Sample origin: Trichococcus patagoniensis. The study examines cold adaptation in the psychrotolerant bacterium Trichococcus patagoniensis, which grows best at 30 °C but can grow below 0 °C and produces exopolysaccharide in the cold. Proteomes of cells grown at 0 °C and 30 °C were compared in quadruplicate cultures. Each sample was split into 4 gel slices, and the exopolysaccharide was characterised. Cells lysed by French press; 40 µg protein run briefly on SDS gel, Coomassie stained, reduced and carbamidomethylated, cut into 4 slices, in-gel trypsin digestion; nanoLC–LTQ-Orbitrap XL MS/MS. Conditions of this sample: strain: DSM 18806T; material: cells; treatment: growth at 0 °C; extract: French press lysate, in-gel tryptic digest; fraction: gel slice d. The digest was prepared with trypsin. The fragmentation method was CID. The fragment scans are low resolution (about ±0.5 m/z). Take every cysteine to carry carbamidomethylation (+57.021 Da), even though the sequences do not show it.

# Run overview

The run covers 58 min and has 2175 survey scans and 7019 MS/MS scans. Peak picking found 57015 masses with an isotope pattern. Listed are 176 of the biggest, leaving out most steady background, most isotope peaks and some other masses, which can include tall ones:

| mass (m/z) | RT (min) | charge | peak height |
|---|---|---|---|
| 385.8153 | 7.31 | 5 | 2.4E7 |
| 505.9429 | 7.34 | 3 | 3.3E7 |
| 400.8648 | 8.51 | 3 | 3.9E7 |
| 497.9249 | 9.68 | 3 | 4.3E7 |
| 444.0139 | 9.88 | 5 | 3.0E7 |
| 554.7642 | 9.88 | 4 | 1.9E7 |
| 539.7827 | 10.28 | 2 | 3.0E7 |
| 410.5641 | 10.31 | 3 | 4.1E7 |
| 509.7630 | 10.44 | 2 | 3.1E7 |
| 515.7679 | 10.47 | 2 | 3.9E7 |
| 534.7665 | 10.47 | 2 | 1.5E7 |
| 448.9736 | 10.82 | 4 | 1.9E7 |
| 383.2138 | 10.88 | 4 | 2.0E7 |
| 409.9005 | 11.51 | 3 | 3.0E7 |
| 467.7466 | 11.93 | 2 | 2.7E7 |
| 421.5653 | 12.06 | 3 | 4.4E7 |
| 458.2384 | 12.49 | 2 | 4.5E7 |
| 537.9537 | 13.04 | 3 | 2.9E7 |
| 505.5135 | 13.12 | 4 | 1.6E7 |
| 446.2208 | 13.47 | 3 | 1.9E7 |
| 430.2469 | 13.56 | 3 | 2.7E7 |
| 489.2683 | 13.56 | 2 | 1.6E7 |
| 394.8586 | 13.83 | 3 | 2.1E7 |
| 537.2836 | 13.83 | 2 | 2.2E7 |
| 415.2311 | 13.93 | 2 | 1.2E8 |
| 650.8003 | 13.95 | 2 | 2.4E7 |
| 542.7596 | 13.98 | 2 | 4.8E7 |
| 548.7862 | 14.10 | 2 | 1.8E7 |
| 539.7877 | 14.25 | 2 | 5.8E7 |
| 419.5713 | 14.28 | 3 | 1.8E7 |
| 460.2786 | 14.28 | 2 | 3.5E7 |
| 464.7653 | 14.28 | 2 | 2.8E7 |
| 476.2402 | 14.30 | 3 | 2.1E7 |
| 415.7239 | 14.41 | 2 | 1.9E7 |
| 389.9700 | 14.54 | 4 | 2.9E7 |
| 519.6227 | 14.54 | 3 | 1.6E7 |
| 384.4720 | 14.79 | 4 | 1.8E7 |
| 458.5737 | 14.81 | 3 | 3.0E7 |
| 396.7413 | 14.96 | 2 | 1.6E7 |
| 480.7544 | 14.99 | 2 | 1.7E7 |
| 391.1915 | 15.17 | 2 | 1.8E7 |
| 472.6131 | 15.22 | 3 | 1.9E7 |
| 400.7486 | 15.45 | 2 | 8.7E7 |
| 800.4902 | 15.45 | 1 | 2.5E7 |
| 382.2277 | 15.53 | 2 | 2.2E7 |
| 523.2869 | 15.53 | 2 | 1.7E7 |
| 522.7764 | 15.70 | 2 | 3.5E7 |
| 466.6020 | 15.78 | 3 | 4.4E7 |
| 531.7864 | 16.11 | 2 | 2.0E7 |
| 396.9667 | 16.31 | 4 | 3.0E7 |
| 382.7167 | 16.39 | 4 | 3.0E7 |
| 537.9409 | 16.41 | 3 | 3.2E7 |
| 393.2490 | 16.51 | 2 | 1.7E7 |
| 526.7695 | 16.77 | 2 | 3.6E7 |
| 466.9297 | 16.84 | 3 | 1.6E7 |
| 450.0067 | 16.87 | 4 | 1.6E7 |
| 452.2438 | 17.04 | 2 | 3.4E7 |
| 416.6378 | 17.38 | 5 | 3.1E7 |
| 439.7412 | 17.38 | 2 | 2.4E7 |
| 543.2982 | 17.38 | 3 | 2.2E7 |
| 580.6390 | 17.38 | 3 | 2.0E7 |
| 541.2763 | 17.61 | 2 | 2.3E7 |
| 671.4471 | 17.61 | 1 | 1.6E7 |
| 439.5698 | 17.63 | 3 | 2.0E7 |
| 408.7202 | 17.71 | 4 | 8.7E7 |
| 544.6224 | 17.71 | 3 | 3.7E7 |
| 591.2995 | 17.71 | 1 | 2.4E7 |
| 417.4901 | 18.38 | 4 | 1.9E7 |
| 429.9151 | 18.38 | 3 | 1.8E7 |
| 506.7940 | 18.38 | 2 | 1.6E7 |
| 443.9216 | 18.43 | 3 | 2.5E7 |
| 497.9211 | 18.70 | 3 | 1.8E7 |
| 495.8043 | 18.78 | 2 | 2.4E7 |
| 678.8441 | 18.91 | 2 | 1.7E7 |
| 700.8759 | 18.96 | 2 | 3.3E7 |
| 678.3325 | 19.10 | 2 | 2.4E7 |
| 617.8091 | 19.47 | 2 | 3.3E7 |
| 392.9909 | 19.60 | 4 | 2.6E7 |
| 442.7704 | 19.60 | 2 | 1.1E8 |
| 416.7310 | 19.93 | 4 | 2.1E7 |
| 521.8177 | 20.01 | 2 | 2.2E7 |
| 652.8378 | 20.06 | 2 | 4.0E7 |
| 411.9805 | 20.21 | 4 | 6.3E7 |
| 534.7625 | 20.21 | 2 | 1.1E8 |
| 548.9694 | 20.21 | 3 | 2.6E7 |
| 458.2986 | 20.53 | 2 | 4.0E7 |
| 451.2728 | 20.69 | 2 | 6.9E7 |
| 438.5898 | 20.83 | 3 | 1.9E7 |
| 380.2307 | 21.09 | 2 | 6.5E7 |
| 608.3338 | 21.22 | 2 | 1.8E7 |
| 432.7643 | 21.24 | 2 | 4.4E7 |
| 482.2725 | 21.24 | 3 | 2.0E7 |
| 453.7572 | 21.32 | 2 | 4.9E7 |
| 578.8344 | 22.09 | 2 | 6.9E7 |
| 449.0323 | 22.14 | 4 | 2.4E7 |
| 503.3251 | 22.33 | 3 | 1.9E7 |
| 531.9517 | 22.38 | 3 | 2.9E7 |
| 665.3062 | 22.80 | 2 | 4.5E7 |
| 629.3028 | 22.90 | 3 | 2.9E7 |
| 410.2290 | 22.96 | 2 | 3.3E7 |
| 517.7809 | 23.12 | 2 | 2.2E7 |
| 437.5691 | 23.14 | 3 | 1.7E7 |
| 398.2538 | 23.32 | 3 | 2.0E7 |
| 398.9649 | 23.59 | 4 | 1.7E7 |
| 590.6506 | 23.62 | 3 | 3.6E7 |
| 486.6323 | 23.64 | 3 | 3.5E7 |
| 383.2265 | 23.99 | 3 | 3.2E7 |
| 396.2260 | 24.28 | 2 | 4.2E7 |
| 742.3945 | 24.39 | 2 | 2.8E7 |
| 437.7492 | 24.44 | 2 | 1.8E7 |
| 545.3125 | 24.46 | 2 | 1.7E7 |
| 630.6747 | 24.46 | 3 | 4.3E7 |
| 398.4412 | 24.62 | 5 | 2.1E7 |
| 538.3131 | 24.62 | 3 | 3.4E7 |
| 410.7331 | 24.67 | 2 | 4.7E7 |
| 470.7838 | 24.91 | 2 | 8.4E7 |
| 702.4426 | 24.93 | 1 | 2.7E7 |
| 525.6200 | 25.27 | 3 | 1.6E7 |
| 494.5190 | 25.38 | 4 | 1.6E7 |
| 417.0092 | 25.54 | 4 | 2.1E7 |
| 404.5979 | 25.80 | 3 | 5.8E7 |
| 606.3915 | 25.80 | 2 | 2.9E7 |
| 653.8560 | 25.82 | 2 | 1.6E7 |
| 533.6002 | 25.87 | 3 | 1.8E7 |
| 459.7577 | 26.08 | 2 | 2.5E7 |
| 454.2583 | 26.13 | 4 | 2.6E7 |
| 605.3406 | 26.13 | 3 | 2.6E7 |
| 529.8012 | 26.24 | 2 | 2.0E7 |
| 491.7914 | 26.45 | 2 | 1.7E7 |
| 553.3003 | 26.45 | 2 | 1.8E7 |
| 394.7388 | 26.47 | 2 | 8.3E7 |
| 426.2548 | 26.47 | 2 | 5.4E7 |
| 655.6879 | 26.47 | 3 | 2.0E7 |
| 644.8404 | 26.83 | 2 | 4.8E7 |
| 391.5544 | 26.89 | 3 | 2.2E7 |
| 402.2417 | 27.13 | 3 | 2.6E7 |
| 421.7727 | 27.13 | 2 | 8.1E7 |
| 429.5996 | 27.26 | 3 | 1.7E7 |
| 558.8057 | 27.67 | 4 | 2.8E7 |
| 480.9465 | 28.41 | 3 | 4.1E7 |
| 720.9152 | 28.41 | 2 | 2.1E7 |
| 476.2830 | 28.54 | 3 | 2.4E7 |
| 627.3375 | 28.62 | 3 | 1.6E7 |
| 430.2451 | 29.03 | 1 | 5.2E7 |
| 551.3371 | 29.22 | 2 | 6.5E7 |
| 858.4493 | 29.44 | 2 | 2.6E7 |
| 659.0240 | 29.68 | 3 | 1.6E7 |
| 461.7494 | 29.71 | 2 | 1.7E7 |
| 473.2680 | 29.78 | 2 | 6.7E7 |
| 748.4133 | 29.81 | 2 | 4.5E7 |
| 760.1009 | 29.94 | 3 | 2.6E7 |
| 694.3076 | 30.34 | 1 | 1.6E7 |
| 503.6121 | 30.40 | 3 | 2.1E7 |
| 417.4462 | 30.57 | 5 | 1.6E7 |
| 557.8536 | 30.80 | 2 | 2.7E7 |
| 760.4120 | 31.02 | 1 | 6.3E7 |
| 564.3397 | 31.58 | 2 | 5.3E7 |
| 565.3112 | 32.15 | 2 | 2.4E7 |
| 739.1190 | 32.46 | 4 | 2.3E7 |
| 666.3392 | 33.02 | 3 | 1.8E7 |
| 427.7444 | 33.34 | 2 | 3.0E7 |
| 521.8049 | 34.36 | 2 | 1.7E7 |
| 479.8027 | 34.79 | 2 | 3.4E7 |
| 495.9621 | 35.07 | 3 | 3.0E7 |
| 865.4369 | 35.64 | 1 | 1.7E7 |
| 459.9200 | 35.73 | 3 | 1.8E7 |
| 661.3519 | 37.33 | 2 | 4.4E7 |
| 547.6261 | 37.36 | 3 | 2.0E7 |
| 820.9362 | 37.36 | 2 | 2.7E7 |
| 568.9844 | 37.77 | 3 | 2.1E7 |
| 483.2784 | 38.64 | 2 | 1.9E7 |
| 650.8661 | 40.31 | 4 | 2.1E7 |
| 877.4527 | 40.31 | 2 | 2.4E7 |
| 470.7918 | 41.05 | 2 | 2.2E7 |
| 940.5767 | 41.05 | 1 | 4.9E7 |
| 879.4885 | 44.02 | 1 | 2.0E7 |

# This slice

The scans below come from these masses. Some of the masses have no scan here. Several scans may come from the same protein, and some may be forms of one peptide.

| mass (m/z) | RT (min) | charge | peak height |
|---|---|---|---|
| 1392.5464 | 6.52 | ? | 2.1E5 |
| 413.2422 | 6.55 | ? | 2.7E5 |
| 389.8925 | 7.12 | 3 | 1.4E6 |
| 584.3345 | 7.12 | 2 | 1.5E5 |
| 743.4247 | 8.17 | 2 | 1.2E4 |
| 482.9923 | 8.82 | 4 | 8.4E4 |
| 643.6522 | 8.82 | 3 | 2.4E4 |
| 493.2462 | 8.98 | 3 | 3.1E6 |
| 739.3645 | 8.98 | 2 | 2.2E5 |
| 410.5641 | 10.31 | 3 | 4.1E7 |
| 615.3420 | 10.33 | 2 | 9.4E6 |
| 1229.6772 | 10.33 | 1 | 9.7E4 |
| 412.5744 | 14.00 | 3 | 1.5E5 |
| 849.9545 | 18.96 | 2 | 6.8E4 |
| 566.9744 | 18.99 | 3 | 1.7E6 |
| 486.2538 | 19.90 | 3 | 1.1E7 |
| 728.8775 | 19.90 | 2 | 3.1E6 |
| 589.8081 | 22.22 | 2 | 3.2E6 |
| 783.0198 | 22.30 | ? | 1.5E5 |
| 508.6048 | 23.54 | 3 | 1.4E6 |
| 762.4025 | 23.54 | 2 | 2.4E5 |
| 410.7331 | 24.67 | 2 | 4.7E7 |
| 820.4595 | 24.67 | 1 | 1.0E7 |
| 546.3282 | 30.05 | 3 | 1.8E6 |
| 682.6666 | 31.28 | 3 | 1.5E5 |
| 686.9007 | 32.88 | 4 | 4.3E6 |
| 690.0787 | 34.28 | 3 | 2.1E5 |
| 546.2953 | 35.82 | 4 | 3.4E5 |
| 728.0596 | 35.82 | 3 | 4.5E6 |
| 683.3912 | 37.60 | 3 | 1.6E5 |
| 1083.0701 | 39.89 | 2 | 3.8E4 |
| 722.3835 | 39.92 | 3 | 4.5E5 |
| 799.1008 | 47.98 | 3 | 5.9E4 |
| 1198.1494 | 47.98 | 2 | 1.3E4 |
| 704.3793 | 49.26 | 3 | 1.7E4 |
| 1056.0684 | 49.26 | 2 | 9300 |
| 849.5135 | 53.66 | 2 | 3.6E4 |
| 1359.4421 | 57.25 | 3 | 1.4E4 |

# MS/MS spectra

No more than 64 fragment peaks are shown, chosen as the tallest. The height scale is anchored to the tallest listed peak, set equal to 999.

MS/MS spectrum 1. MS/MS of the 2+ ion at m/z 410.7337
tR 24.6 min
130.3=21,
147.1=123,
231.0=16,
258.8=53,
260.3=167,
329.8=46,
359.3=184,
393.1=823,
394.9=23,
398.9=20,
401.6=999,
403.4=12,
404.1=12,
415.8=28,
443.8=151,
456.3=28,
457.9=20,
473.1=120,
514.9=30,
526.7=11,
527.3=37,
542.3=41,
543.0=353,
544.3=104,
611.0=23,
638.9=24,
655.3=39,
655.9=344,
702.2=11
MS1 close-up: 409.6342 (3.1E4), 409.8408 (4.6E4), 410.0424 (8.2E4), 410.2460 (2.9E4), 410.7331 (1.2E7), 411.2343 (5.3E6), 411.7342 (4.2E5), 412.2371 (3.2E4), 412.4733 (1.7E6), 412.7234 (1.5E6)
Annotated peaks:
| m/z | ion |
|---|---|
| 147.1 | y1 |
| 260.3 | y2 |
| 359.3 | y3 |
| 473.1 | y4 |
| 456.3 | y4-NH3 |
| 527.3 | y5-NH3 |
| 401.6 | precursor-H2O(2+) |
Best hit: EFANVLK 99%
Protein: Large ribosomal subunit protein uL4 (rplD, A0A2T5IP90)

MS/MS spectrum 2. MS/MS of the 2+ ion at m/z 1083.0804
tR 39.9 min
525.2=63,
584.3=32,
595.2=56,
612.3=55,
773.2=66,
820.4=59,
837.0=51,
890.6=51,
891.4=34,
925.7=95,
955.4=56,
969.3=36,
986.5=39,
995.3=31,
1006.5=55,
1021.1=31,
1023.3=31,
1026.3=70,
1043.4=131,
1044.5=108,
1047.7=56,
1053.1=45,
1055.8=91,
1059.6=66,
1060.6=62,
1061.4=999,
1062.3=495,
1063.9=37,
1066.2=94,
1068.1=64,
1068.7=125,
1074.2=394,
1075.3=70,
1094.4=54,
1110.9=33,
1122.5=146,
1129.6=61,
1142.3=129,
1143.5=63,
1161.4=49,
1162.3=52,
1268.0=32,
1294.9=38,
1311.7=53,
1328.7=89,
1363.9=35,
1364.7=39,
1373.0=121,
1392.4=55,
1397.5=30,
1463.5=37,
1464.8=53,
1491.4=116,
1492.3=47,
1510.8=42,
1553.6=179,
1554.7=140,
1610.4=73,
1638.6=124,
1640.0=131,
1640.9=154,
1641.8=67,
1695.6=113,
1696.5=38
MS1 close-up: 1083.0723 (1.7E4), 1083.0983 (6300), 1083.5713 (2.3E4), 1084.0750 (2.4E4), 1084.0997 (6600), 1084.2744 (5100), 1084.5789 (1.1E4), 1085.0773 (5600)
Annotated peaks:
| m/z | ion |
|---|---|
| 773.2 | y7 |
| 986.5 | y10 |
| 1043.4 | y11 |
| 1142.3 | y12 |
| 1328.7 | y13 |
| 1553.6 | y15 |
| 1640.9 | y16 |
| 955.4 | y18(2+) |
| 525.2 | b5 |
| 612.3 | b6 |
| 1023.3 | b9 |
| 1122.5 | b10 |
| 1392.4 | b14 |
| 1491.4 | b15 |
| 1638.6 | b16 |
| 1695.6 | b17 |
| 969.3 | y10-NH3 |
| 1026.3 | y11-NH3 |
| 595.2 | b6-NH3 |
| 1006.5 | b9-NH3 |
| 1161.4 | b11-H2O |
| 1162.3 | b11-NH3 |
| 584.3 | a6 |
| 995.3 | a9 |
| 1094.4 | a10 |
| 1074.2 | precursor-H2O(2+) |
| 1044.5 | y11 iso1 |
| 1143.5 | y12 iso1 |
| 1492.3 | b15 iso1 |
| 1554.7 | y15 iso1 |
| 1641.8 | y16 iso1 |
| 1696.5 | b17 iso1 |
Best hit: [Gln->pyro-Glu]-QGSIRSPQWVGGGVVFGPTPR 99%
Protein: Large ribosomal subunit protein uL4 (rplD, A0A2T5IP90)

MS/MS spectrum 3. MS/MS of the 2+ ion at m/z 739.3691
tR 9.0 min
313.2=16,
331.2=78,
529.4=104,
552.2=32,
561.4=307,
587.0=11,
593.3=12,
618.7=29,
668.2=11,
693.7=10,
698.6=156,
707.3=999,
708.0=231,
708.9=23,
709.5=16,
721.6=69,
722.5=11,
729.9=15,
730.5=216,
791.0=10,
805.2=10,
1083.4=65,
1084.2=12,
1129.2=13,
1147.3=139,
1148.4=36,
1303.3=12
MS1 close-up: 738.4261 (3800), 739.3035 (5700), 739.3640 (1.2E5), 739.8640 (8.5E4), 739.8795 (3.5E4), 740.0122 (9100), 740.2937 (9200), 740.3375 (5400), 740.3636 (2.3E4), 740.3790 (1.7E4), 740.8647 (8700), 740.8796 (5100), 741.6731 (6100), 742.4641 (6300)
Annotated peaks:
| m/z | ion |
|---|---|
| 331.2 | y2 |
| 561.4 | y8(2+) |
| 618.7 | y9(2+) |
| 593.3 | b5 |
| 1147.3 | b9 |
| 552.2 | y8-H2O(2+) |
| 730.5 | precursor-H2O(2+) |
| 1148.4 | b9 iso1 |
Best hit: IKDHVM[Oxidation]EYDRR 99%
Protein: 2,3,4,5-tetrahydropyridine-2,6-dicarboxylate N-acetyltransferase (dapH, A0A2T5I8U8)

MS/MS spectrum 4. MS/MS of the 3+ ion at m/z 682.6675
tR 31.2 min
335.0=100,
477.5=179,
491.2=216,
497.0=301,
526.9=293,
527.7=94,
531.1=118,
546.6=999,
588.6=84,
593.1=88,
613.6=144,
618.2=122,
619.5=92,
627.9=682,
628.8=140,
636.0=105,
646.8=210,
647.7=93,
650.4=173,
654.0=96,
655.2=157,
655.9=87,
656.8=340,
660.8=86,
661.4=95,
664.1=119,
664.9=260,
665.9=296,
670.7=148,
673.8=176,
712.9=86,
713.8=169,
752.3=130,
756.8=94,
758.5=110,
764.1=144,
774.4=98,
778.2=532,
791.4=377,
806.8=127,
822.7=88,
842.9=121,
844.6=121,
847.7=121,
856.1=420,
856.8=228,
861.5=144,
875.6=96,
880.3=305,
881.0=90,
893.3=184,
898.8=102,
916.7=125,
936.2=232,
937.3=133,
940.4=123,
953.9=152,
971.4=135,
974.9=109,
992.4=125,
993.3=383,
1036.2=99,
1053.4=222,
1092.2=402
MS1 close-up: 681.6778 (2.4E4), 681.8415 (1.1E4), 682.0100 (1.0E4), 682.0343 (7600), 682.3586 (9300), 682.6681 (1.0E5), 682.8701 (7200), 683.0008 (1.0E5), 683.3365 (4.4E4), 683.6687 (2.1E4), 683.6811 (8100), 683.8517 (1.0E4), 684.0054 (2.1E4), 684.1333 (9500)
Annotated peaks:
| m/z | ion |
|---|---|
| 335.0 | y2 |
| 491.2 | y4 |
| 791.4 | y7 |
| 1053.4 | y9 |
| 880.3 | b7 |
| 993.3 | b8 |
| 497.0 | b8(2+) |
| 546.6 | b9(2+) |
| 656.8 | b11(2+) |
| 713.8 | b12(2+) |
| 778.2 | b13(2+) |
| 806.8 | b14(2+) |
| 856.1 | b15(2+) |
Best hit: M[Oxidation]YKVNDLIVYGNEGVCR 99%
Protein: CarD family transcriptional regulator (C8U37_11287, A0A2T5IJ16)

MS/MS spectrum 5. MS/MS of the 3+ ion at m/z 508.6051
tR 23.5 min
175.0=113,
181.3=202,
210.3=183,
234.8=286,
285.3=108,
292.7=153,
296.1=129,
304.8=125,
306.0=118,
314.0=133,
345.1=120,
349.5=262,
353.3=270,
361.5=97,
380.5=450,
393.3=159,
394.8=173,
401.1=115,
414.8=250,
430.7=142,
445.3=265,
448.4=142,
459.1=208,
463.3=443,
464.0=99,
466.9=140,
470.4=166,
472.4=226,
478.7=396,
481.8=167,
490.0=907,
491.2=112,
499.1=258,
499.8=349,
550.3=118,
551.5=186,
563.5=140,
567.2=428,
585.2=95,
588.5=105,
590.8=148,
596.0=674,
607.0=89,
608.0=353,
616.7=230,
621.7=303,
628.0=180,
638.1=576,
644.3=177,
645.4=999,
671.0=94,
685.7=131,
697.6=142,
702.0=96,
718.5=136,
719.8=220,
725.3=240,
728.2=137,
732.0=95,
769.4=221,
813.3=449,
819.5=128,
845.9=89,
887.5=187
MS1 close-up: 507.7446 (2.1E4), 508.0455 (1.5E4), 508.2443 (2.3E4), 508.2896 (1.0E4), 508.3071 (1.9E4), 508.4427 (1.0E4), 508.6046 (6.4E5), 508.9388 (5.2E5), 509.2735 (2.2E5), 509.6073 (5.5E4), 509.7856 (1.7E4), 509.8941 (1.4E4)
Annotated peaks:
| m/z | ion |
|---|---|
| 353.3 | y7(2+) |
| 466.9 | y9(2+) |
| 596.0 | y11(2+) |
| 645.4 | y12(2+) |
| 463.3 | b4 |
| 819.5 | b7 |
Best hit: AYVEEKVAAIESSK 85%
Protein: CarD family transcriptional regulator (C8U37_11287, A0A2T5IJ16)

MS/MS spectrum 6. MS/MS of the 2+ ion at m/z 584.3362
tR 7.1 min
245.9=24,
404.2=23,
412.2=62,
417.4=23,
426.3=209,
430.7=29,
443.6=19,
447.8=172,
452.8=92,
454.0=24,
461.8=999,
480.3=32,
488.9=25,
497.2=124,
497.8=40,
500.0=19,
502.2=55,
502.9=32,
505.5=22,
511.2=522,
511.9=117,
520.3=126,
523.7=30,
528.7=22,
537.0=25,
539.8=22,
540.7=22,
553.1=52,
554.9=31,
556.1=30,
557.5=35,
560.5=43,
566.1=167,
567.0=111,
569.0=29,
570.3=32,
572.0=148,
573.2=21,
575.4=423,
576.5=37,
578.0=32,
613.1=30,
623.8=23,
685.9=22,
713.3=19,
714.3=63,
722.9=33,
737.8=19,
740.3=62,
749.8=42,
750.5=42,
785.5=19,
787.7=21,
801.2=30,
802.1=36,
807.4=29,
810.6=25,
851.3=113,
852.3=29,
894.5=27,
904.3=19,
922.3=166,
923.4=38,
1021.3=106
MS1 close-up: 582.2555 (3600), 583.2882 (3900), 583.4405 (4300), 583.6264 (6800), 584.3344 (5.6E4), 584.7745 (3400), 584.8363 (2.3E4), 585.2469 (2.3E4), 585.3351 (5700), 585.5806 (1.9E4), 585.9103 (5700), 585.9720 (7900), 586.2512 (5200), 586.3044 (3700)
Annotated peaks:
| m/z | ion |
|---|---|
| 740.3 | y7 |
| 613.1 | b6 |
| 714.3 | b7 |
| 851.3 | b8 |
| 426.3 | b8(2+) |
| 922.3 | b9 |
| 461.8 | b9(2+) |
| 1021.3 | b10 |
| 511.2 | b10(2+) |
| 904.3 | b9-H2O |
| 452.8 | b9-H2O(2+) |
| 575.4 | precursor-H2O(2+) |
| 852.3 | b8 iso1 |
| 923.4 | b9 iso1 |
Best hit: ASLRQGTHAVK 99%
Protein: Large ribosomal subunit protein uL4 (rplD, A0A2T5IP90)

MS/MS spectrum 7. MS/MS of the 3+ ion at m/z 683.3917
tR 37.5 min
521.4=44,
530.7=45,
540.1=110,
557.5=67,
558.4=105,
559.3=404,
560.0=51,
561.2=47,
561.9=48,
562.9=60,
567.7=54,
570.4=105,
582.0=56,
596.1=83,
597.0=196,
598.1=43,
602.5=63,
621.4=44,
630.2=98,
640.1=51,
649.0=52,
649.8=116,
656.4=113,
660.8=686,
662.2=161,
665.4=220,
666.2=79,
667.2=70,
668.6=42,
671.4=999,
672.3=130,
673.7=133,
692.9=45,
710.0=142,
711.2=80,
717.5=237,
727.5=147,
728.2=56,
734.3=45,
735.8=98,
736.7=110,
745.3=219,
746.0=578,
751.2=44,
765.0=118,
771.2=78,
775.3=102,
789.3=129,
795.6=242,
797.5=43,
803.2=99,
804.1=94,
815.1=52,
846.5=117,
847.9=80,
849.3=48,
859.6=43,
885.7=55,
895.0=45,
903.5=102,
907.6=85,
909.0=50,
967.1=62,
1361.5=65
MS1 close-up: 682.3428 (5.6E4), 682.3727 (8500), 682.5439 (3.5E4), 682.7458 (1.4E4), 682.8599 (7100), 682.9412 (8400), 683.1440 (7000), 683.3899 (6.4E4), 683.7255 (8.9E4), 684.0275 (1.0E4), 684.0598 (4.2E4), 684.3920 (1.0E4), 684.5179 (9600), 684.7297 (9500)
Annotated peaks:
| m/z | ion |
|---|---|
| 559.3 | y5 |
| 597.0 | y11(2+) |
| 660.8 | y12(2+) |
| 717.5 | y13(2+) |
| 746.0 | y14(2+) |
| 789.3 | y15(2+) |
| 846.5 | y16(2+) |
| 903.5 | y17(2+) |
| 558.4 | b5 |
| 728.2 | b7 |
| 745.3 | b14(2+) |
Best hit: ELNNSGIKPPINVLPSLSR 99%
Protein: V-type ATP synthase beta chain (atpB, A0A2T5IRH0)

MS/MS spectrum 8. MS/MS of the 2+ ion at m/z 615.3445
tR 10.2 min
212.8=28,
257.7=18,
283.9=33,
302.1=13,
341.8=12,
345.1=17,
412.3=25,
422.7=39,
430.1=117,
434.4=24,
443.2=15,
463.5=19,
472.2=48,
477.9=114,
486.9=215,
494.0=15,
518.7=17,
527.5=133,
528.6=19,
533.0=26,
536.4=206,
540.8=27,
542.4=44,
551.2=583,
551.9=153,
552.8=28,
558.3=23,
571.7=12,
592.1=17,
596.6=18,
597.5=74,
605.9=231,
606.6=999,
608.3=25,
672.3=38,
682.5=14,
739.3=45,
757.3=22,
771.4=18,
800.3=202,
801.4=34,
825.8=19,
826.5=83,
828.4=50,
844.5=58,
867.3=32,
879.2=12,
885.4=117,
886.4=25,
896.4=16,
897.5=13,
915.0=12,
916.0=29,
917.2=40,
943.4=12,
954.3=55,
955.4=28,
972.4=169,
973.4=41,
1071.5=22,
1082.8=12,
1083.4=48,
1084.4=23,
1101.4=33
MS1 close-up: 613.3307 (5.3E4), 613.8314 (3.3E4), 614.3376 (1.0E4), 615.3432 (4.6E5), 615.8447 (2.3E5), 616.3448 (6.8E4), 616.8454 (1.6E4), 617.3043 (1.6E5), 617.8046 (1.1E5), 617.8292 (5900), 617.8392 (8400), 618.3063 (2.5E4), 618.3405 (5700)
Annotated peaks:
| m/z | ion |
|---|---|
| 430.1 | y3 |
| 558.3 | y4 |
| 828.4 | y7 |
| 885.4 | y8 |
| 972.4 | y9 |
| 486.9 | y9(2+) |
| 1071.5 | y10 |
| 536.4 | y10(2+) |
| 672.3 | b8 |
| 800.3 | b9 |
| 1083.4 | b11 |
| 954.3 | y9-H2O |
| 477.9 | y9-H2O(2+) |
| 606.6 | precursor-H2O(2+) |
| 801.4 | b9 iso1 |
| 886.4 | y8 iso1 |
| 973.4 | y9 iso1 |
| 1084.4 | b11 iso1 |
Best hit: SAVSGGGRKPWK 99%
Protein: Large ribosomal subunit protein uL4 (rplD, A0A2T5IP90)

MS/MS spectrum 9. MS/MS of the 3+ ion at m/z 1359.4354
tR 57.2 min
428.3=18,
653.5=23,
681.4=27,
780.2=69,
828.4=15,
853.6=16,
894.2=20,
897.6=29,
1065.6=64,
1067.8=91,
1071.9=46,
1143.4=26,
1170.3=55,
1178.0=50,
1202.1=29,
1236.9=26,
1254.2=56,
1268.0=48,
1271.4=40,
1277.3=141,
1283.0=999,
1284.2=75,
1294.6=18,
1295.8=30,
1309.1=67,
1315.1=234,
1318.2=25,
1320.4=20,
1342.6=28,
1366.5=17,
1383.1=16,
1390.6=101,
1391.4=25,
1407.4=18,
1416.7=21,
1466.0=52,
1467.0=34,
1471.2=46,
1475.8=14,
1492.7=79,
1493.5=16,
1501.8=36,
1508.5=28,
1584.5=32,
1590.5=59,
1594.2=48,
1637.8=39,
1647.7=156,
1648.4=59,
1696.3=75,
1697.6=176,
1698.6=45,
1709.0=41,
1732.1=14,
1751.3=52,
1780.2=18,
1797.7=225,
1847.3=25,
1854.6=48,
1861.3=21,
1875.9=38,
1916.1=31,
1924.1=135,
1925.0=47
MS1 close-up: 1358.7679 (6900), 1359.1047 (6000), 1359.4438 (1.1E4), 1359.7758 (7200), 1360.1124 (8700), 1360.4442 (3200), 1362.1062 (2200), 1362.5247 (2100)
Annotated peaks:
| m/z | ion |
|---|---|
| 1170.3 | y22(2+) |
| 1647.7 | y31(2+) |
| 1697.6 | y32(2+) |
| 1797.7 | y34(2+) |
| 1847.3 | y35(2+) |
| 1924.1 | y37(2+) |
| 1283.0 | y37(3+) |
| 681.4 | b7 |
| 1294.6 | b13 |
| 1067.8 | b21(2+) |
| 1501.8 | b29(2+) |
| 1594.2 | b31(2+) |
| 1751.3 | b34(2+) |
| 1277.3 | y37-H2O(3+) or b37(3+) |
| 1315.1 | b38(3+) or y38-H2O(3+) |
| 1390.6 | y26(2+) or b14-H2O |
Best hit: NLPGVTVVNETGINVLDVVSNNKLVLTQAALSKVEEALI as its M+2 isotope 40%; NLPGVTVVN[Deamidated]ETGINVLDVVSNNKLVLTQAALSKVEEALI as its M+1 isotope 25%; NLPGVTVVNETGIN[Deamidated]VLDVVSNNKLVLTQAALSKVEEALI as its M+1 isotope 20%; N[Deamidated]LPGVTVVNETGINVLDVVSNNKLVLTQAALSKVEEALI as its M+1 isotope 5%
Deamidation and a 13C precursor both add about 1 Da.
Protein: Large ribosomal subunit protein uL4 (rplD, A0A2T5IP90)

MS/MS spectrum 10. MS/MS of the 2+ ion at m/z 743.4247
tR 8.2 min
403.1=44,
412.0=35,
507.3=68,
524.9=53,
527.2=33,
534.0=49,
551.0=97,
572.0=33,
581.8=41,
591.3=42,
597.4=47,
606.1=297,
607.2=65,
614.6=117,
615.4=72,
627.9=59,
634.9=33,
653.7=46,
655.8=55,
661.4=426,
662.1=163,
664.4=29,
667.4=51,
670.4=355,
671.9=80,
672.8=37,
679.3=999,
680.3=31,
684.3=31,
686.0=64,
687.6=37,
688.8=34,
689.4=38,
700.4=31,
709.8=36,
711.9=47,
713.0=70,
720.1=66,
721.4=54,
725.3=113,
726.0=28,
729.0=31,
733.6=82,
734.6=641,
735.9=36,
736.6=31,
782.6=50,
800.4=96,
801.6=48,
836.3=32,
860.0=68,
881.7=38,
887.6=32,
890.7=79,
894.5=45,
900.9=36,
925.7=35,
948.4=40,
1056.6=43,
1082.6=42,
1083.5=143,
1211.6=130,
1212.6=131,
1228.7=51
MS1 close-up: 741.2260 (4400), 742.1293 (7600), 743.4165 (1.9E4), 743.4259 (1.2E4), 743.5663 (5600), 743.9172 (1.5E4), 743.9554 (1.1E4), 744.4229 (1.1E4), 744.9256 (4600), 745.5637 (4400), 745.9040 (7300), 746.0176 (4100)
Compared with scan 8, this peptide measures about 256.16 Da heavier. The peaks in common include that scan's b9 and b11. Moved by the same mass, divided by the ion's charge: scan 8's y9 to 1228.7 (y11 here), y9(2+) to 614.6 (y11(2+) here).
Annotated peaks:
| m/z | ion |
|---|---|
| 403.1 | y3 |
| 1228.7 | y11 |
| 614.6 | y11(2+) |
| 800.4 | b9 |
| 1083.5 | b11 |
| 1211.6 | b12 |
| 670.4 | b13(2+) |
| 661.4 | b13-H2O(2+) |
| 734.6 | precursor-H2O(2+) |
Best hit: SAVSGGGRKPWKQK 99%
Protein: Large ribosomal subunit protein uL4 (rplD, A0A2T5IP90)

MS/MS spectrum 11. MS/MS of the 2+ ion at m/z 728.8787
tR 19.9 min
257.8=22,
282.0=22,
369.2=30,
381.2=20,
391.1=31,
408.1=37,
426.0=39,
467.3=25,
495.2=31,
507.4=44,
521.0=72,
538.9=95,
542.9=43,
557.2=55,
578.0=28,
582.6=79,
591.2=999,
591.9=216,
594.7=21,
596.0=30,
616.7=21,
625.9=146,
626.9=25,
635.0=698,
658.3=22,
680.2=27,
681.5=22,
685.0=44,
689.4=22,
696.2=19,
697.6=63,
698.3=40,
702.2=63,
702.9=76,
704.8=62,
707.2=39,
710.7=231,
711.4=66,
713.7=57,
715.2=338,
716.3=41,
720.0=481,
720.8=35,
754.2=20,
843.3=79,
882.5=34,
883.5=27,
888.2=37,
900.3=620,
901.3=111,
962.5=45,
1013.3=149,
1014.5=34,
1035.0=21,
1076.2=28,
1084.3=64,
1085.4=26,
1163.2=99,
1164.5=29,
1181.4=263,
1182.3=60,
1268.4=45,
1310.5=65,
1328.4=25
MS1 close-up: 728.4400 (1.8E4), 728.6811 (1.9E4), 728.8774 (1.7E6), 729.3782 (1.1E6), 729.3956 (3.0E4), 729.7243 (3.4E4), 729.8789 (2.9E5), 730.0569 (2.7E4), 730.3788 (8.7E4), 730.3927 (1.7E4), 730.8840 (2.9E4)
Annotated peaks:
| m/z | ion |
|---|---|
| 381.2 | y3 |
| 495.2 | y4 |
| 658.3 | y5 |
| 715.2 | y6 |
| 843.3 | y7 |
| 900.3 | y8 |
| 1013.3 | y9 |
| 1181.4 | y11 |
| 591.2 | y11(2+) |
| 635.0 | y12(2+) |
| 557.2 | b6 |
| 962.5 | b10 |
| 538.9 | b11(2+) |
| 1163.2 | b12 |
| 1310.5 | b13 |
| 625.9 | y12-H2O(2+) |
| 426.0 | b5-H2O |
| 720.0 | precursor-H2O(2+) |
| 716.3 | y6 iso1 |
| 901.3 | y8 iso1 |
| 1182.3 | y11 iso1 |
Best hit: STSPALGKGYNSFK 99%
Protein: Small ribosomal subunit protein uS12 (rpsL, A0A2T5IPA5)

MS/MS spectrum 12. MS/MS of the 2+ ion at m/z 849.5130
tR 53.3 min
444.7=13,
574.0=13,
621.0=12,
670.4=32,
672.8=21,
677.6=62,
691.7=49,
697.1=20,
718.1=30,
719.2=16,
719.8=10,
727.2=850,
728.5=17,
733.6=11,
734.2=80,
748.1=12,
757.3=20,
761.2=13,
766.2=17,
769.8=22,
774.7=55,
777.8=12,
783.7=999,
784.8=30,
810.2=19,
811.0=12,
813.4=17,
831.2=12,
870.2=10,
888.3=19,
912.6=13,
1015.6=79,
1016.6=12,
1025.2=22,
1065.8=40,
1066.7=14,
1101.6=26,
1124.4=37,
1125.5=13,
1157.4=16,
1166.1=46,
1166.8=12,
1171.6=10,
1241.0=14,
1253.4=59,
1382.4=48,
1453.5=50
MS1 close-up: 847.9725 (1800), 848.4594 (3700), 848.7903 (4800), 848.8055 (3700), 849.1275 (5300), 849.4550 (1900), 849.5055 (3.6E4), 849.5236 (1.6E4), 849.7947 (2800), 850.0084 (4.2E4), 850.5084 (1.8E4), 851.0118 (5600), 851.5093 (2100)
Annotated peaks:
| m/z | ion |
|---|---|
| 574.0 | y5 |
| 697.1 | b7 |
| 810.2 | b8 |
| 1025.2 | b10 |
| 1124.4 | b11 |
| 1382.4 | b13 |
| 691.7 | b13(2+) |
| 1453.5 | b14 |
| 727.2 | b14(2+) |
| 677.6 | y13-H2O(2+) |
| 734.2 | y14-H2O(2+) |
| 783.7 | b15(2+) or y15-H2O(2+) |
| 811.0 | b8 iso1 |
| 1125.5 | b11 iso1 |
Best hit: LVLTQAALSKVEEALI 95%
Protein: Large ribosomal subunit protein uL4 (rplD, A0A2T5IP90)

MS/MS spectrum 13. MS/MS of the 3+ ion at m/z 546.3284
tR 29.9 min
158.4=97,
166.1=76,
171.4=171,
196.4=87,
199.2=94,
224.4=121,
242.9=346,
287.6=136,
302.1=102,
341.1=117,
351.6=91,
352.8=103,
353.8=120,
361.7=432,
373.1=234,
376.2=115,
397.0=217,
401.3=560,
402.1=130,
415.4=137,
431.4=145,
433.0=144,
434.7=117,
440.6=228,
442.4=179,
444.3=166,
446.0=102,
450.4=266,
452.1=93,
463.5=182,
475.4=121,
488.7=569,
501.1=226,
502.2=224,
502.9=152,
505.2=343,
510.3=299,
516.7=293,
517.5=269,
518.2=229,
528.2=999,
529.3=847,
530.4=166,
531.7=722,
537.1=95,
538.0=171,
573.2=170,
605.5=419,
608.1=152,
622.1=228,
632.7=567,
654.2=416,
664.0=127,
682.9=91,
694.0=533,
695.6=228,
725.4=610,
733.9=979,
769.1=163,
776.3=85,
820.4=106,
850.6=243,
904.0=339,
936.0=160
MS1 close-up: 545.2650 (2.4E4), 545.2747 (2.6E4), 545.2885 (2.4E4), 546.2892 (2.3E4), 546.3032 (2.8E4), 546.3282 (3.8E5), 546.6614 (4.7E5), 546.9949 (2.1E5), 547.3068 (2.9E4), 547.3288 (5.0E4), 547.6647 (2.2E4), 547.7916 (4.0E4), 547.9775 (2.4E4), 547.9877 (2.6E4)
Annotated peaks: -
Best hit: no confident match

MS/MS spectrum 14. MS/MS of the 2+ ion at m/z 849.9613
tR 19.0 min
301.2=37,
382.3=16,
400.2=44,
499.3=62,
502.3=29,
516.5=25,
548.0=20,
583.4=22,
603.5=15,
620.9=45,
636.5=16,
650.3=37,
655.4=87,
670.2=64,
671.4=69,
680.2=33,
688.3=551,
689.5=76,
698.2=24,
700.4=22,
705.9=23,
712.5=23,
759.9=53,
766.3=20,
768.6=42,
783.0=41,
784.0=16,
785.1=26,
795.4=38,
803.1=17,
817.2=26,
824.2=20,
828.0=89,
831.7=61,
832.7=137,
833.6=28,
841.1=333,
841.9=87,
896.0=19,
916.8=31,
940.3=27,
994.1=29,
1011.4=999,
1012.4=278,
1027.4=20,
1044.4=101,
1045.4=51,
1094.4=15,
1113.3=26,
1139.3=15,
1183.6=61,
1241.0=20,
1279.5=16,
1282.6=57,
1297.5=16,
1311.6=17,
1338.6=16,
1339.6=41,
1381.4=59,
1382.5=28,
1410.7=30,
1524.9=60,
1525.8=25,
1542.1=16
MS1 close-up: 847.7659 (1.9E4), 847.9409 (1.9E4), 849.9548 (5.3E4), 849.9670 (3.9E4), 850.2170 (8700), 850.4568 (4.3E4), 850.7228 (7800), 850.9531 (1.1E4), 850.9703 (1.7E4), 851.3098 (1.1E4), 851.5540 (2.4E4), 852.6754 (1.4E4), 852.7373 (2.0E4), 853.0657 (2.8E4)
Annotated peaks:
| m/z | ion |
|---|---|
| 516.5 | y5 |
| 688.3 | y7 |
| 1044.4 | y11 |
| 650.3 | y13(2+) |
| 768.6 | y15(2+) |
| 301.2 | b2 |
| 400.2 | b3 |
| 655.4 | b5 |
| 712.5 | b6 |
| 1011.4 | b9 |
| 1339.6 | b13 |
| 1410.7 | b14 |
| 1524.9 | b15 |
| 671.4 | y7-NH3 |
| 1282.6 | y13-NH3 |
| 766.3 | b7-NH3 |
| 841.1 | precursor-H2O(2+) |
| 1012.4 | b9 iso1 |
| 1045.4 | y11 iso1 |
| 1525.8 | b15 iso1 |
Best hit: YHVVRGALDTAGVANR 99%
Protein: Small ribosomal subunit protein uS12 (rpsL, A0A2T5IPA5)

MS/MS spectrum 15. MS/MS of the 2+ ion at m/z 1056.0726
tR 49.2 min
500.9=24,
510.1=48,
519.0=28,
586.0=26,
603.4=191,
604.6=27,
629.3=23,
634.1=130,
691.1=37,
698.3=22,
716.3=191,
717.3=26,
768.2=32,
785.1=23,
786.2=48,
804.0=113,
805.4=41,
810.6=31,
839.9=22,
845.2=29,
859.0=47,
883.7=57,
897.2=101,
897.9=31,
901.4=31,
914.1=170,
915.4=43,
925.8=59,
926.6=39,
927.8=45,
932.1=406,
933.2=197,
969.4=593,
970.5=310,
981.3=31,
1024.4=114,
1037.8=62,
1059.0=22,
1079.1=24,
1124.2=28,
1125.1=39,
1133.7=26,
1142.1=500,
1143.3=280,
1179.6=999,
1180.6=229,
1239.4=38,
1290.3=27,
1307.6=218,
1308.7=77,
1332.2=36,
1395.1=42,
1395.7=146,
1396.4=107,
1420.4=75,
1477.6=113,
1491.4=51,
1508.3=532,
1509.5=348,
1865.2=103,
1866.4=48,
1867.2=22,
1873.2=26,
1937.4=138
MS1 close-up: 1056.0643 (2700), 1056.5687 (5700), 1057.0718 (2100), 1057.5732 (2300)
Annotated peaks:
| m/z | ion |
|---|---|
| 603.4 | y5 |
| 716.3 | y6 |
| 969.4 | y9 |
| 1179.6 | y11 |
| 1307.6 | y12 |
| 1477.6 | y14 |
| 925.8 | y17(2+) |
| 519.0 | b4 |
| 634.1 | b5 |
| 691.1 | b6 |
| 804.0 | b7 |
| 932.1 | b8 |
| 1142.1 | b10 |
| 1239.4 | b11 |
| 1395.7 | b13 |
| 1508.3 | b14 |
| 586.0 | y5-NH3 |
| 698.3 | y6-H2O |
| 500.9 | b4-H2O |
| 786.2 | b7-H2O |
| 914.1 | b8-H2O |
| 1491.4 | b14-NH3 |
| 604.6 | y5 iso1 |
| 717.3 | y6 iso1 |
| 933.2 | b8 iso1 |
| 970.5 | y9 iso1 |
| 1180.6 | y11 iso1 |
| 1308.7 | y12 iso1 |
| 1509.5 | b14 iso1 |
Best hit: LM[Oxidation]EEDGLQPIPGVIPFIAR 99%
Protein: HAD superfamily hydrolase (TIGR01509 family)/HAD superfamily hydrolase (TIGR01549 family) (C8U37_13210, A0A2T5I8A0)

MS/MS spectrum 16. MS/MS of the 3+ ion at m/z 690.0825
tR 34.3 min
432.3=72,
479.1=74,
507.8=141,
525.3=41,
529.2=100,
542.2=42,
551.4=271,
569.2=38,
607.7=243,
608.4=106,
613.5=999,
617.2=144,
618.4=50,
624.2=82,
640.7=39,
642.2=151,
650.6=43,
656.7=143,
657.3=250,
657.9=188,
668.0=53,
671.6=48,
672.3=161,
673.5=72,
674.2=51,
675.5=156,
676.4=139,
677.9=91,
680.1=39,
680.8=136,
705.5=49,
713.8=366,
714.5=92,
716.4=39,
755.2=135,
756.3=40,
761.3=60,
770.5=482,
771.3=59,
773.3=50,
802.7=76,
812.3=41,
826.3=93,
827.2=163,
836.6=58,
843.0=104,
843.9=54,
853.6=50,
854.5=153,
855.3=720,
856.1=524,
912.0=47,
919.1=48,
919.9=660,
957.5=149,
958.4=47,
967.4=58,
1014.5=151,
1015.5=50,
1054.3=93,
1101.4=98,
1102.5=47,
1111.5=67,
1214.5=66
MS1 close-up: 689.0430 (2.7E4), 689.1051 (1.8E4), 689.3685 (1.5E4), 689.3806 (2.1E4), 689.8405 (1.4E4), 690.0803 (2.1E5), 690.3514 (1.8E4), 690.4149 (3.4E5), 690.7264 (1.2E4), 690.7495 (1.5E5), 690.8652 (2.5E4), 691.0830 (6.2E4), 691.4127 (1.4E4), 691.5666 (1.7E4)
Annotated peaks:
| m/z | ion |
|---|---|
| 617.2 | y6 |
| 716.4 | y7 |
| 957.5 | y10 |
| 479.1 | y10(2+) |
| 1014.5 | y11 |
| 507.8 | y11(2+) |
| 1101.4 | y12 |
| 551.4 | y12(2+) |
| 1214.5 | y13 |
| 607.7 | y13(2+) |
| 657.3 | y14(2+) |
| 713.8 | y15(2+) |
| 770.5 | y16(2+) |
| 827.2 | y17(2+) |
| 855.3 | y18(2+) |
| 919.9 | y19(2+) |
| 613.5 | y19(3+) |
| 529.2 | b5 |
| 642.2 | b6 |
| 854.5 | b8 |
| 967.4 | b9 |
| 1111.5 | b11 |
| 755.2 | b16(2+) |
| 624.2 | b6-H2O |
| 618.4 | y6 iso1 |
| 958.4 | y10 iso1 |
| 1015.5 | y11 iso1 |
| 1102.5 | y12 iso1 |
Best hit: TEKGLLIVLSGPSGVGKGTVR 99%
Protein: Guanylate kinase (gmk, A0A2T5IRI4)

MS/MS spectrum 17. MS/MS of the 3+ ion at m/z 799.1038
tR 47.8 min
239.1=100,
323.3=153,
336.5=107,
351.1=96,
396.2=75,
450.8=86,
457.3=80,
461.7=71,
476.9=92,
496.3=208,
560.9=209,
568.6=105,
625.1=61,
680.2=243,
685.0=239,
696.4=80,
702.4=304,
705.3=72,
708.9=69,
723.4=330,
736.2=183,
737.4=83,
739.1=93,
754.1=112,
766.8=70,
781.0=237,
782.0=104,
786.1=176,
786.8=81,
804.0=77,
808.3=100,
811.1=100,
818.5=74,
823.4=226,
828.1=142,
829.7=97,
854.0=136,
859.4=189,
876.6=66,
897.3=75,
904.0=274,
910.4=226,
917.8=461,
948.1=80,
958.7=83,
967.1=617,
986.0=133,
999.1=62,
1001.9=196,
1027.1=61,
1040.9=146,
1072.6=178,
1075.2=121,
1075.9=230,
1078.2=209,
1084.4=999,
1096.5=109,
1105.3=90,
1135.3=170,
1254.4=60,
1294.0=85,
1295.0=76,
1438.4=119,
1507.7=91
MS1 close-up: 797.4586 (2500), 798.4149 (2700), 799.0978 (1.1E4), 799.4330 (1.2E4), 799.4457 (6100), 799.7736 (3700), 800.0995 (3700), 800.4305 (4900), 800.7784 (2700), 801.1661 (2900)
Annotated peaks:
| m/z | ion |
|---|---|
| 808.3 | y15(2+) |
| 1084.4 | y21(2+) |
| 705.3 | b14(2+) |
| 1507.7 | b15 |
| 811.1 | b16(2+) |
| 917.8 | b18(2+) |
| 967.1 | b19(2+) |
| 1027.1 | y20-H2O(2+) |
| 876.6 | b9-H2O |
Best hit: NLPGVTVVNETGINVLDVVSNNK 60%
Protein: Large ribosomal subunit protein uL4 (rplD, A0A2T5IP90), if the peptide is right

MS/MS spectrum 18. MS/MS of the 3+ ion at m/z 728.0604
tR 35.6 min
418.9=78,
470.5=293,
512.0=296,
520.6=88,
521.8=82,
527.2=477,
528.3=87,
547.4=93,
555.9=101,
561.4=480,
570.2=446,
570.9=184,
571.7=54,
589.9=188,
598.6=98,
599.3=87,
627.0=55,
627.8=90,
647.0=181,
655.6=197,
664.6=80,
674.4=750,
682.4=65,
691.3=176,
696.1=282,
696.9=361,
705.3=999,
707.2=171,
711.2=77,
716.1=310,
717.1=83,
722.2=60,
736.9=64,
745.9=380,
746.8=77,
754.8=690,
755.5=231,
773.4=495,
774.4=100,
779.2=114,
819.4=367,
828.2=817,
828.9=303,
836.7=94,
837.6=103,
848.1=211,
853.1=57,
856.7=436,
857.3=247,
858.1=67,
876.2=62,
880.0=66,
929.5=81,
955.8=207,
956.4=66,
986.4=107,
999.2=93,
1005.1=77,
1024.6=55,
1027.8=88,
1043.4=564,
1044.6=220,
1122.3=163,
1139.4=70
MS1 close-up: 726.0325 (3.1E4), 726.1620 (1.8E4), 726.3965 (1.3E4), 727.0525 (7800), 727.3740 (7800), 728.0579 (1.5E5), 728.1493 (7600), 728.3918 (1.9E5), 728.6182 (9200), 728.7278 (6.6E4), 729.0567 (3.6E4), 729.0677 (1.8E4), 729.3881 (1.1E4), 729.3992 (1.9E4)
Compared with scan 2, the neutral mass is about 17.01 Da heavier. The peaks in common include that scan's y7, y10 and y11. Shifted by that mass: that scan's b10 to 1139.4.
Annotated peaks:
| m/z | ion |
|---|---|
| 527.2 | y5 |
| 674.4 | y6 |
| 773.4 | y7 |
| 929.5 | y9 |
| 986.4 | y10 |
| 1043.4 | y11 |
| 999.2 | y19(2+) |
| 1027.8 | y20(2+) |
| 1139.4 | b10 |
| 570.2 | b10(2+) |
| 627.8 | b12(2+) |
| 705.3 | b14(2+) |
| 754.8 | b15(2+) |
| 828.2 | b16(2+) |
| 856.7 | b17(2+) |
| 561.4 | b10-H2O(2+) |
| 589.9 | b11-H2O(2+) |
| 647.0 | b13-H2O(2+) |
| 745.9 | b15-H2O(2+) |
| 819.4 | b16-H2O(2+) |
| 848.1 | b17-H2O(2+) |
| 955.8 | y18(2+) or b19(2+) |
| 722.2 | precursor-H2O(3+) |
| 528.3 | y5 iso1 |
| 774.4 | y7 iso1 |
| 1044.6 | y11 iso1 |
Best hit: QGSIRSPQWVGGGVVFGPTPR 99%
Protein: Large ribosomal subunit protein uL4 (rplD, A0A2T5IP90)

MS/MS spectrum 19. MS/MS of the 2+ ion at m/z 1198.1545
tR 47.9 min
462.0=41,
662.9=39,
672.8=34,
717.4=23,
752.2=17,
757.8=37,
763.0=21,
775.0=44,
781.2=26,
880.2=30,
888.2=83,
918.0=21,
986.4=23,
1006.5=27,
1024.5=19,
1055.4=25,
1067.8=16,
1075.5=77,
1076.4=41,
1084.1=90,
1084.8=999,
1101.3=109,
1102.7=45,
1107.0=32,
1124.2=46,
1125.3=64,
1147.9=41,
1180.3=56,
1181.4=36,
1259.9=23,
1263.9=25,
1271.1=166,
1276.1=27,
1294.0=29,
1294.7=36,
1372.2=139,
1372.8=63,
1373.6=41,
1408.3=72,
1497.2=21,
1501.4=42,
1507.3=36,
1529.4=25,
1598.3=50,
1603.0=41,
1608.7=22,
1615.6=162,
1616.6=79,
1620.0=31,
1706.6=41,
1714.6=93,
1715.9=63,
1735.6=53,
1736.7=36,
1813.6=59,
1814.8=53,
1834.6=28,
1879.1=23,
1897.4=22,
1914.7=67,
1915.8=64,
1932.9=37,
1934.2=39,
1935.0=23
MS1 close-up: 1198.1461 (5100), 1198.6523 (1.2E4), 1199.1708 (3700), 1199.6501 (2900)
Annotated peaks:
| m/z | ion |
|---|---|
| 462.0 | y4 |
| 775.0 | y7 |
| 888.2 | y8 |
| 1101.3 | y10 |
| 1501.4 | y14 |
| 1615.6 | y15 |
| 1714.6 | y16 |
| 1813.6 | y17 |
| 1914.7 | y18 |
| 1084.8 | y21(2+) |
| 1124.2 | b11 |
| 1408.3 | b14 |
| 1507.3 | b15 |
| 1735.6 | b17 |
| 1834.6 | b18 |
| 662.9 | b7-H2O |
| 763.0 | b8-NH3 |
| 752.2 | a8 |
| 1616.6 | y15 iso1 |
| 1736.7 | b17 iso1 |
| 1814.8 | y17 iso1 |
Best hit: NLPGVTVVNETGINVLDVVSNNK 99%
Protein: Large ribosomal subunit protein uL4 (rplD, A0A2T5IP90)

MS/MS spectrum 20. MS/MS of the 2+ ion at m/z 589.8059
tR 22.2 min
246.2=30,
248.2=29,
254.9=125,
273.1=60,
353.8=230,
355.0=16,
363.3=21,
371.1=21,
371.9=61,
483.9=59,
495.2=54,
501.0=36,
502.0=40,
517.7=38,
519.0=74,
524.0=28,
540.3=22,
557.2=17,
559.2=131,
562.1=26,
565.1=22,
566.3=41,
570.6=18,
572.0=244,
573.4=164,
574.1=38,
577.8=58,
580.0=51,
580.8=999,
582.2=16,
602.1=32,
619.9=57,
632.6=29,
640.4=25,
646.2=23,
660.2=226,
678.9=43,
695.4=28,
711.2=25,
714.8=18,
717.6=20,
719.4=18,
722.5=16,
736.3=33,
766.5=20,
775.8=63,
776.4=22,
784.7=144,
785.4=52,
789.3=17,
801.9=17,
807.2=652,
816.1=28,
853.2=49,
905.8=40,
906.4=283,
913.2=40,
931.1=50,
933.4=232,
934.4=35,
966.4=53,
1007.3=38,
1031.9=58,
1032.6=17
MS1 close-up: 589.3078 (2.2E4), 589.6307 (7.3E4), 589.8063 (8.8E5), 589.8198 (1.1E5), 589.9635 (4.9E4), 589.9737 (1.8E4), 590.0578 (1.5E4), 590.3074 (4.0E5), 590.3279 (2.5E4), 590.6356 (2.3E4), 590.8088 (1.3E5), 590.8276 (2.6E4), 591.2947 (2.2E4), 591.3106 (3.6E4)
Annotated peaks:
| m/z | ion |
|---|---|
| 559.2 | y5 |
| 660.2 | y6 |
| 807.2 | y7 |
| 906.4 | y8 |
| 1007.3 | y9 |
| 371.9 | b4 |
| 519.0 | b5 |
| 619.9 | b6 |
| 816.1 | b8 |
| 254.9 | b3-H2O |
| 353.8 | b4-H2O |
| 501.0 | b5-H2O |
| 502.0 | b5-NH3 |
| 602.1 | b6-H2O |
| 913.2 | b9-H2O |
| 580.8 | precursor-H2O(2+) |
Best hit: NGTVFTPVDTK 99%
Protein: CarD family transcriptional regulator (C8U37_11287, A0A2T5IJ16)

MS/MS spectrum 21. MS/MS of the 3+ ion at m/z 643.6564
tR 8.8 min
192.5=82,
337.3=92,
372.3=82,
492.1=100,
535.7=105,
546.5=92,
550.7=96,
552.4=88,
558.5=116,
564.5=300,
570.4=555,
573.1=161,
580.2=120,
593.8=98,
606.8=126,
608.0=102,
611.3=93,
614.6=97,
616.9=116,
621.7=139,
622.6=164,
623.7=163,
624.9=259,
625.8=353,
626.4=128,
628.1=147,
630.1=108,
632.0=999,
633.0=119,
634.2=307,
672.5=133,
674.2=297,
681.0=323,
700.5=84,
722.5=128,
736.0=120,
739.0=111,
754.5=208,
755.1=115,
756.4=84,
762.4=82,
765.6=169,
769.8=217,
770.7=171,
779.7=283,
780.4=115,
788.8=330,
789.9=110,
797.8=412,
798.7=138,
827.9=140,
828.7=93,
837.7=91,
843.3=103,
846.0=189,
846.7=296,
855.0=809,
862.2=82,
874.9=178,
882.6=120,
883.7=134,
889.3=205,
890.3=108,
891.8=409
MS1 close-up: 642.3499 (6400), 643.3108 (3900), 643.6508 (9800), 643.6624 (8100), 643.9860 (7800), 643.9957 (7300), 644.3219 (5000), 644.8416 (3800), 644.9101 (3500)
Annotated peaks:
| m/z | ion |
|---|---|
| 372.3 | y3 |
| 573.1 | y5 |
| 674.2 | y6 |
| 889.3 | y8 |
| 616.9 | y11(2+) |
| 681.0 | y12(2+) |
| 754.5 | y13(2+) |
| 797.8 | y14(2+) |
| 855.0 | y15(2+) |
| 570.4 | y15(3+) |
| 628.1 | b11(2+) |
| 736.0 | b13(2+) |
| 827.9 | b15(2+) |
| 891.8 | b16(2+) |
| 890.3 | y8 iso1 |
Best hit: GYNSFKKSQTNTNSPQK 99%
Protein: Small ribosomal subunit protein uS12 (rpsL, A0A2T5IPA5)

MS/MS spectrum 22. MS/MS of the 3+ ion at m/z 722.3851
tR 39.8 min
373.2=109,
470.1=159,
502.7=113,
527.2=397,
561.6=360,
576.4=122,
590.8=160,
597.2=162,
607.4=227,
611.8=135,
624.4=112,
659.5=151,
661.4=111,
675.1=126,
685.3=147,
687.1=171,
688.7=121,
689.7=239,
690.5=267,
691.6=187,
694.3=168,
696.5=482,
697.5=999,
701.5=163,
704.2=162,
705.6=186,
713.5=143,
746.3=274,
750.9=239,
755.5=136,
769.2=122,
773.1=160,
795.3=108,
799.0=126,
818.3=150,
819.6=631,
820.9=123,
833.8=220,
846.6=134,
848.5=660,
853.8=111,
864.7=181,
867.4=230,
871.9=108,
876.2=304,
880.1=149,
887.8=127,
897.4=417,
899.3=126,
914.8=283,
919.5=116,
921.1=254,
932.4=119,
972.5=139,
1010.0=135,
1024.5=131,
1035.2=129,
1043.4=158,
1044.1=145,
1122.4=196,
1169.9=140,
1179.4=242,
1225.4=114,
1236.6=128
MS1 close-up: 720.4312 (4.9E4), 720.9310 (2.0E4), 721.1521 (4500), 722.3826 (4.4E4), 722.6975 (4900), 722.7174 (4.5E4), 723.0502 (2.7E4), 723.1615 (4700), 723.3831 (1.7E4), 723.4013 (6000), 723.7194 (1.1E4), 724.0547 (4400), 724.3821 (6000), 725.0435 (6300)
Relative to scan 18, this peptide measures about 17.03 Da lighter. Shared peaks include that scan's y5 and y11. Moved by the same mass, divided by the ion's charge: that scan's b10 to 1122.4, b10(2+) to 561.6, b14(2+) to 696.5, b15(2+) to 746.3, b16(2+) to 819.6.
Annotated peaks:
| m/z | ion |
|---|---|
| 373.2 | y3 |
| 470.1 | y4 |
| 527.2 | y5 |
| 1043.4 | y11 |
| 820.9 | y16(2+) |
| 1122.4 | b10 |
| 561.6 | b10(2+) |
| 1179.4 | b11 |
| 1236.6 | b12 |
| 696.5 | b14(2+) |
| 746.3 | b15(2+) |
| 819.6 | b16(2+) |
| 848.5 | b17(2+) |
| 897.4 | b18(2+) |
Best hit: [Gln->pyro-Glu]-QGSIRSPQWVGGGVVFGPTPR 99%
Protein: Large ribosomal subunit protein uL4 (rplD, A0A2T5IP90)

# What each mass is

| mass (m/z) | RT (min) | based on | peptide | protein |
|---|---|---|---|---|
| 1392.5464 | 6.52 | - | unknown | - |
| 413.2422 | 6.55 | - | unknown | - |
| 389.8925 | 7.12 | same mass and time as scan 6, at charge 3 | ASLRQGTHAVK | rplD |
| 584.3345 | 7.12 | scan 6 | ASLRQGTHAVK | rplD |
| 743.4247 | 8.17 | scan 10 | SAVSGGGRKPWKQK | rplD |
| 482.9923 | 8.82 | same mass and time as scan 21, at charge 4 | GYNSFKKSQTNTNSPQK | rpsL |
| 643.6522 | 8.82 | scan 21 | GYNSFKKSQTNTNSPQK | rpsL |
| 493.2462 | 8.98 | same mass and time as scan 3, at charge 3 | IKDHVM[Oxidation]EYDRR | dapH |
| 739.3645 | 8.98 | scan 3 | IKDHVM[Oxidation]EYDRR | dapH |
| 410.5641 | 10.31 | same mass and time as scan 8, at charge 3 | SAVSGGGRKPWK | rplD |
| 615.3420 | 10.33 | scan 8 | SAVSGGGRKPWK | rplD |
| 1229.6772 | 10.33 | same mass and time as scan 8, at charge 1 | SAVSGGGRKPWK | rplD |
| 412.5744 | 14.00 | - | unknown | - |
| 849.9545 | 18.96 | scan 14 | YHVVRGALDTAGVANR | rpsL |
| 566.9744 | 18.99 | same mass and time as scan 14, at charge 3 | YHVVRGALDTAGVANR | rpsL |
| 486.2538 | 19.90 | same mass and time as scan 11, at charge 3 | STSPALGKGYNSFK | rpsL |
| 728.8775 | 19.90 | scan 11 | STSPALGKGYNSFK | rpsL |
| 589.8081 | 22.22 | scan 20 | NGTVFTPVDTK | CarD family transcriptional regulator (A0A2T5IJ16) |
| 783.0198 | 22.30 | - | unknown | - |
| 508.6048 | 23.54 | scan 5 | AYVEEKVAAIESSK | CarD family transcriptional regulator (A0A2T5IJ16) |
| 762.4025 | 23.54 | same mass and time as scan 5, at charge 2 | AYVEEKVAAIESSK | CarD family transcriptional regulator (A0A2T5IJ16) |
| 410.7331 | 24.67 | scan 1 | EFANVLK | rplD |
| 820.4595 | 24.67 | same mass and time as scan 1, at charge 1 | EFANVLK | rplD |
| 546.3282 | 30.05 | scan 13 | unknown | - |
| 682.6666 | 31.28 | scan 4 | M[Oxidation]YKVNDLIVYGNEGVCR | CarD family transcriptional regulator (A0A2T5IJ16) |
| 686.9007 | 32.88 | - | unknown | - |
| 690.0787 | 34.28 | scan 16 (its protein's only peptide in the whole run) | TEKGLLIVLSGPSGVGKGTVR | gmk (rests on one peptide) |
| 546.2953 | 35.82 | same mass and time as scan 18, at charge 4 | QGSIRSPQWVGGGVVFGPTPR | rplD |
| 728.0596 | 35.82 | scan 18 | QGSIRSPQWVGGGVVFGPTPR | rplD |
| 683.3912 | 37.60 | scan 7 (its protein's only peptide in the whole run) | ELNNSGIKPPINVLPSLSR | atpB (rests on one peptide) |
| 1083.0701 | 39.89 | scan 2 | [Gln->pyro-Glu]-QGSIRSPQWVGGGVVFGPTPR | rplD |
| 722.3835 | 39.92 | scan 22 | [Gln->pyro-Glu]-QGSIRSPQWVGGGVVFGPTPR | rplD |
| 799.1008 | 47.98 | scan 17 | NLPGVTVVNETGINVLDVVSNNK (uncertain) | rplD, if the peptide is right |
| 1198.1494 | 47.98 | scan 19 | NLPGVTVVNETGINVLDVVSNNK | rplD |
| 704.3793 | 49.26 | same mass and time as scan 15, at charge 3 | LM[Oxidation]EEDGLQPIPGVIPFIAR | HAD superfamily hydrolase (TIGR01509 family)/HAD superfamily hydrolase (TIGR01549 family) (A0A2T5I8A0) |
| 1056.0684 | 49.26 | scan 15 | LM[Oxidation]EEDGLQPIPGVIPFIAR | HAD superfamily hydrolase (TIGR01509 family)/HAD superfamily hydrolase (TIGR01549 family) (A0A2T5I8A0) |
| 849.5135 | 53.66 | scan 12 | LVLTQAALSKVEEALI | rplD |
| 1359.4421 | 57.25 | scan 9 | NLPGVTVVNETGINVLDVVSNNKLVLTQAALSKVEEALI as its M+2 isotope (uncertain) | rplD |

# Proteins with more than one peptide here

- Scans 1, 2, 6, 8, 9, 10, 12, 18, 19 and 22: 8 peptides of Large ribosomal subunit protein uL4 (rplD, A0A2T5IP90). These scans cover residues 42-52, 55-68, 75-95, 138-144 and 169-207 of its 207 residues. Scan 17 may belong here too.
- Scans 4, 5 and 20: 3 peptides of CarD family transcriptional regulator (C8U37_11287, A0A2T5IJ16). These scans cover residues 1-17, 44-54 and 157-170 of its 170 residues.
- Scans 11, 14 and 21: 3 peptides of Small ribosomal subunit protein uS12 (rpsL, A0A2T5IPA5). These scans cover residues 19-43 and 108-123 of its 138 residues.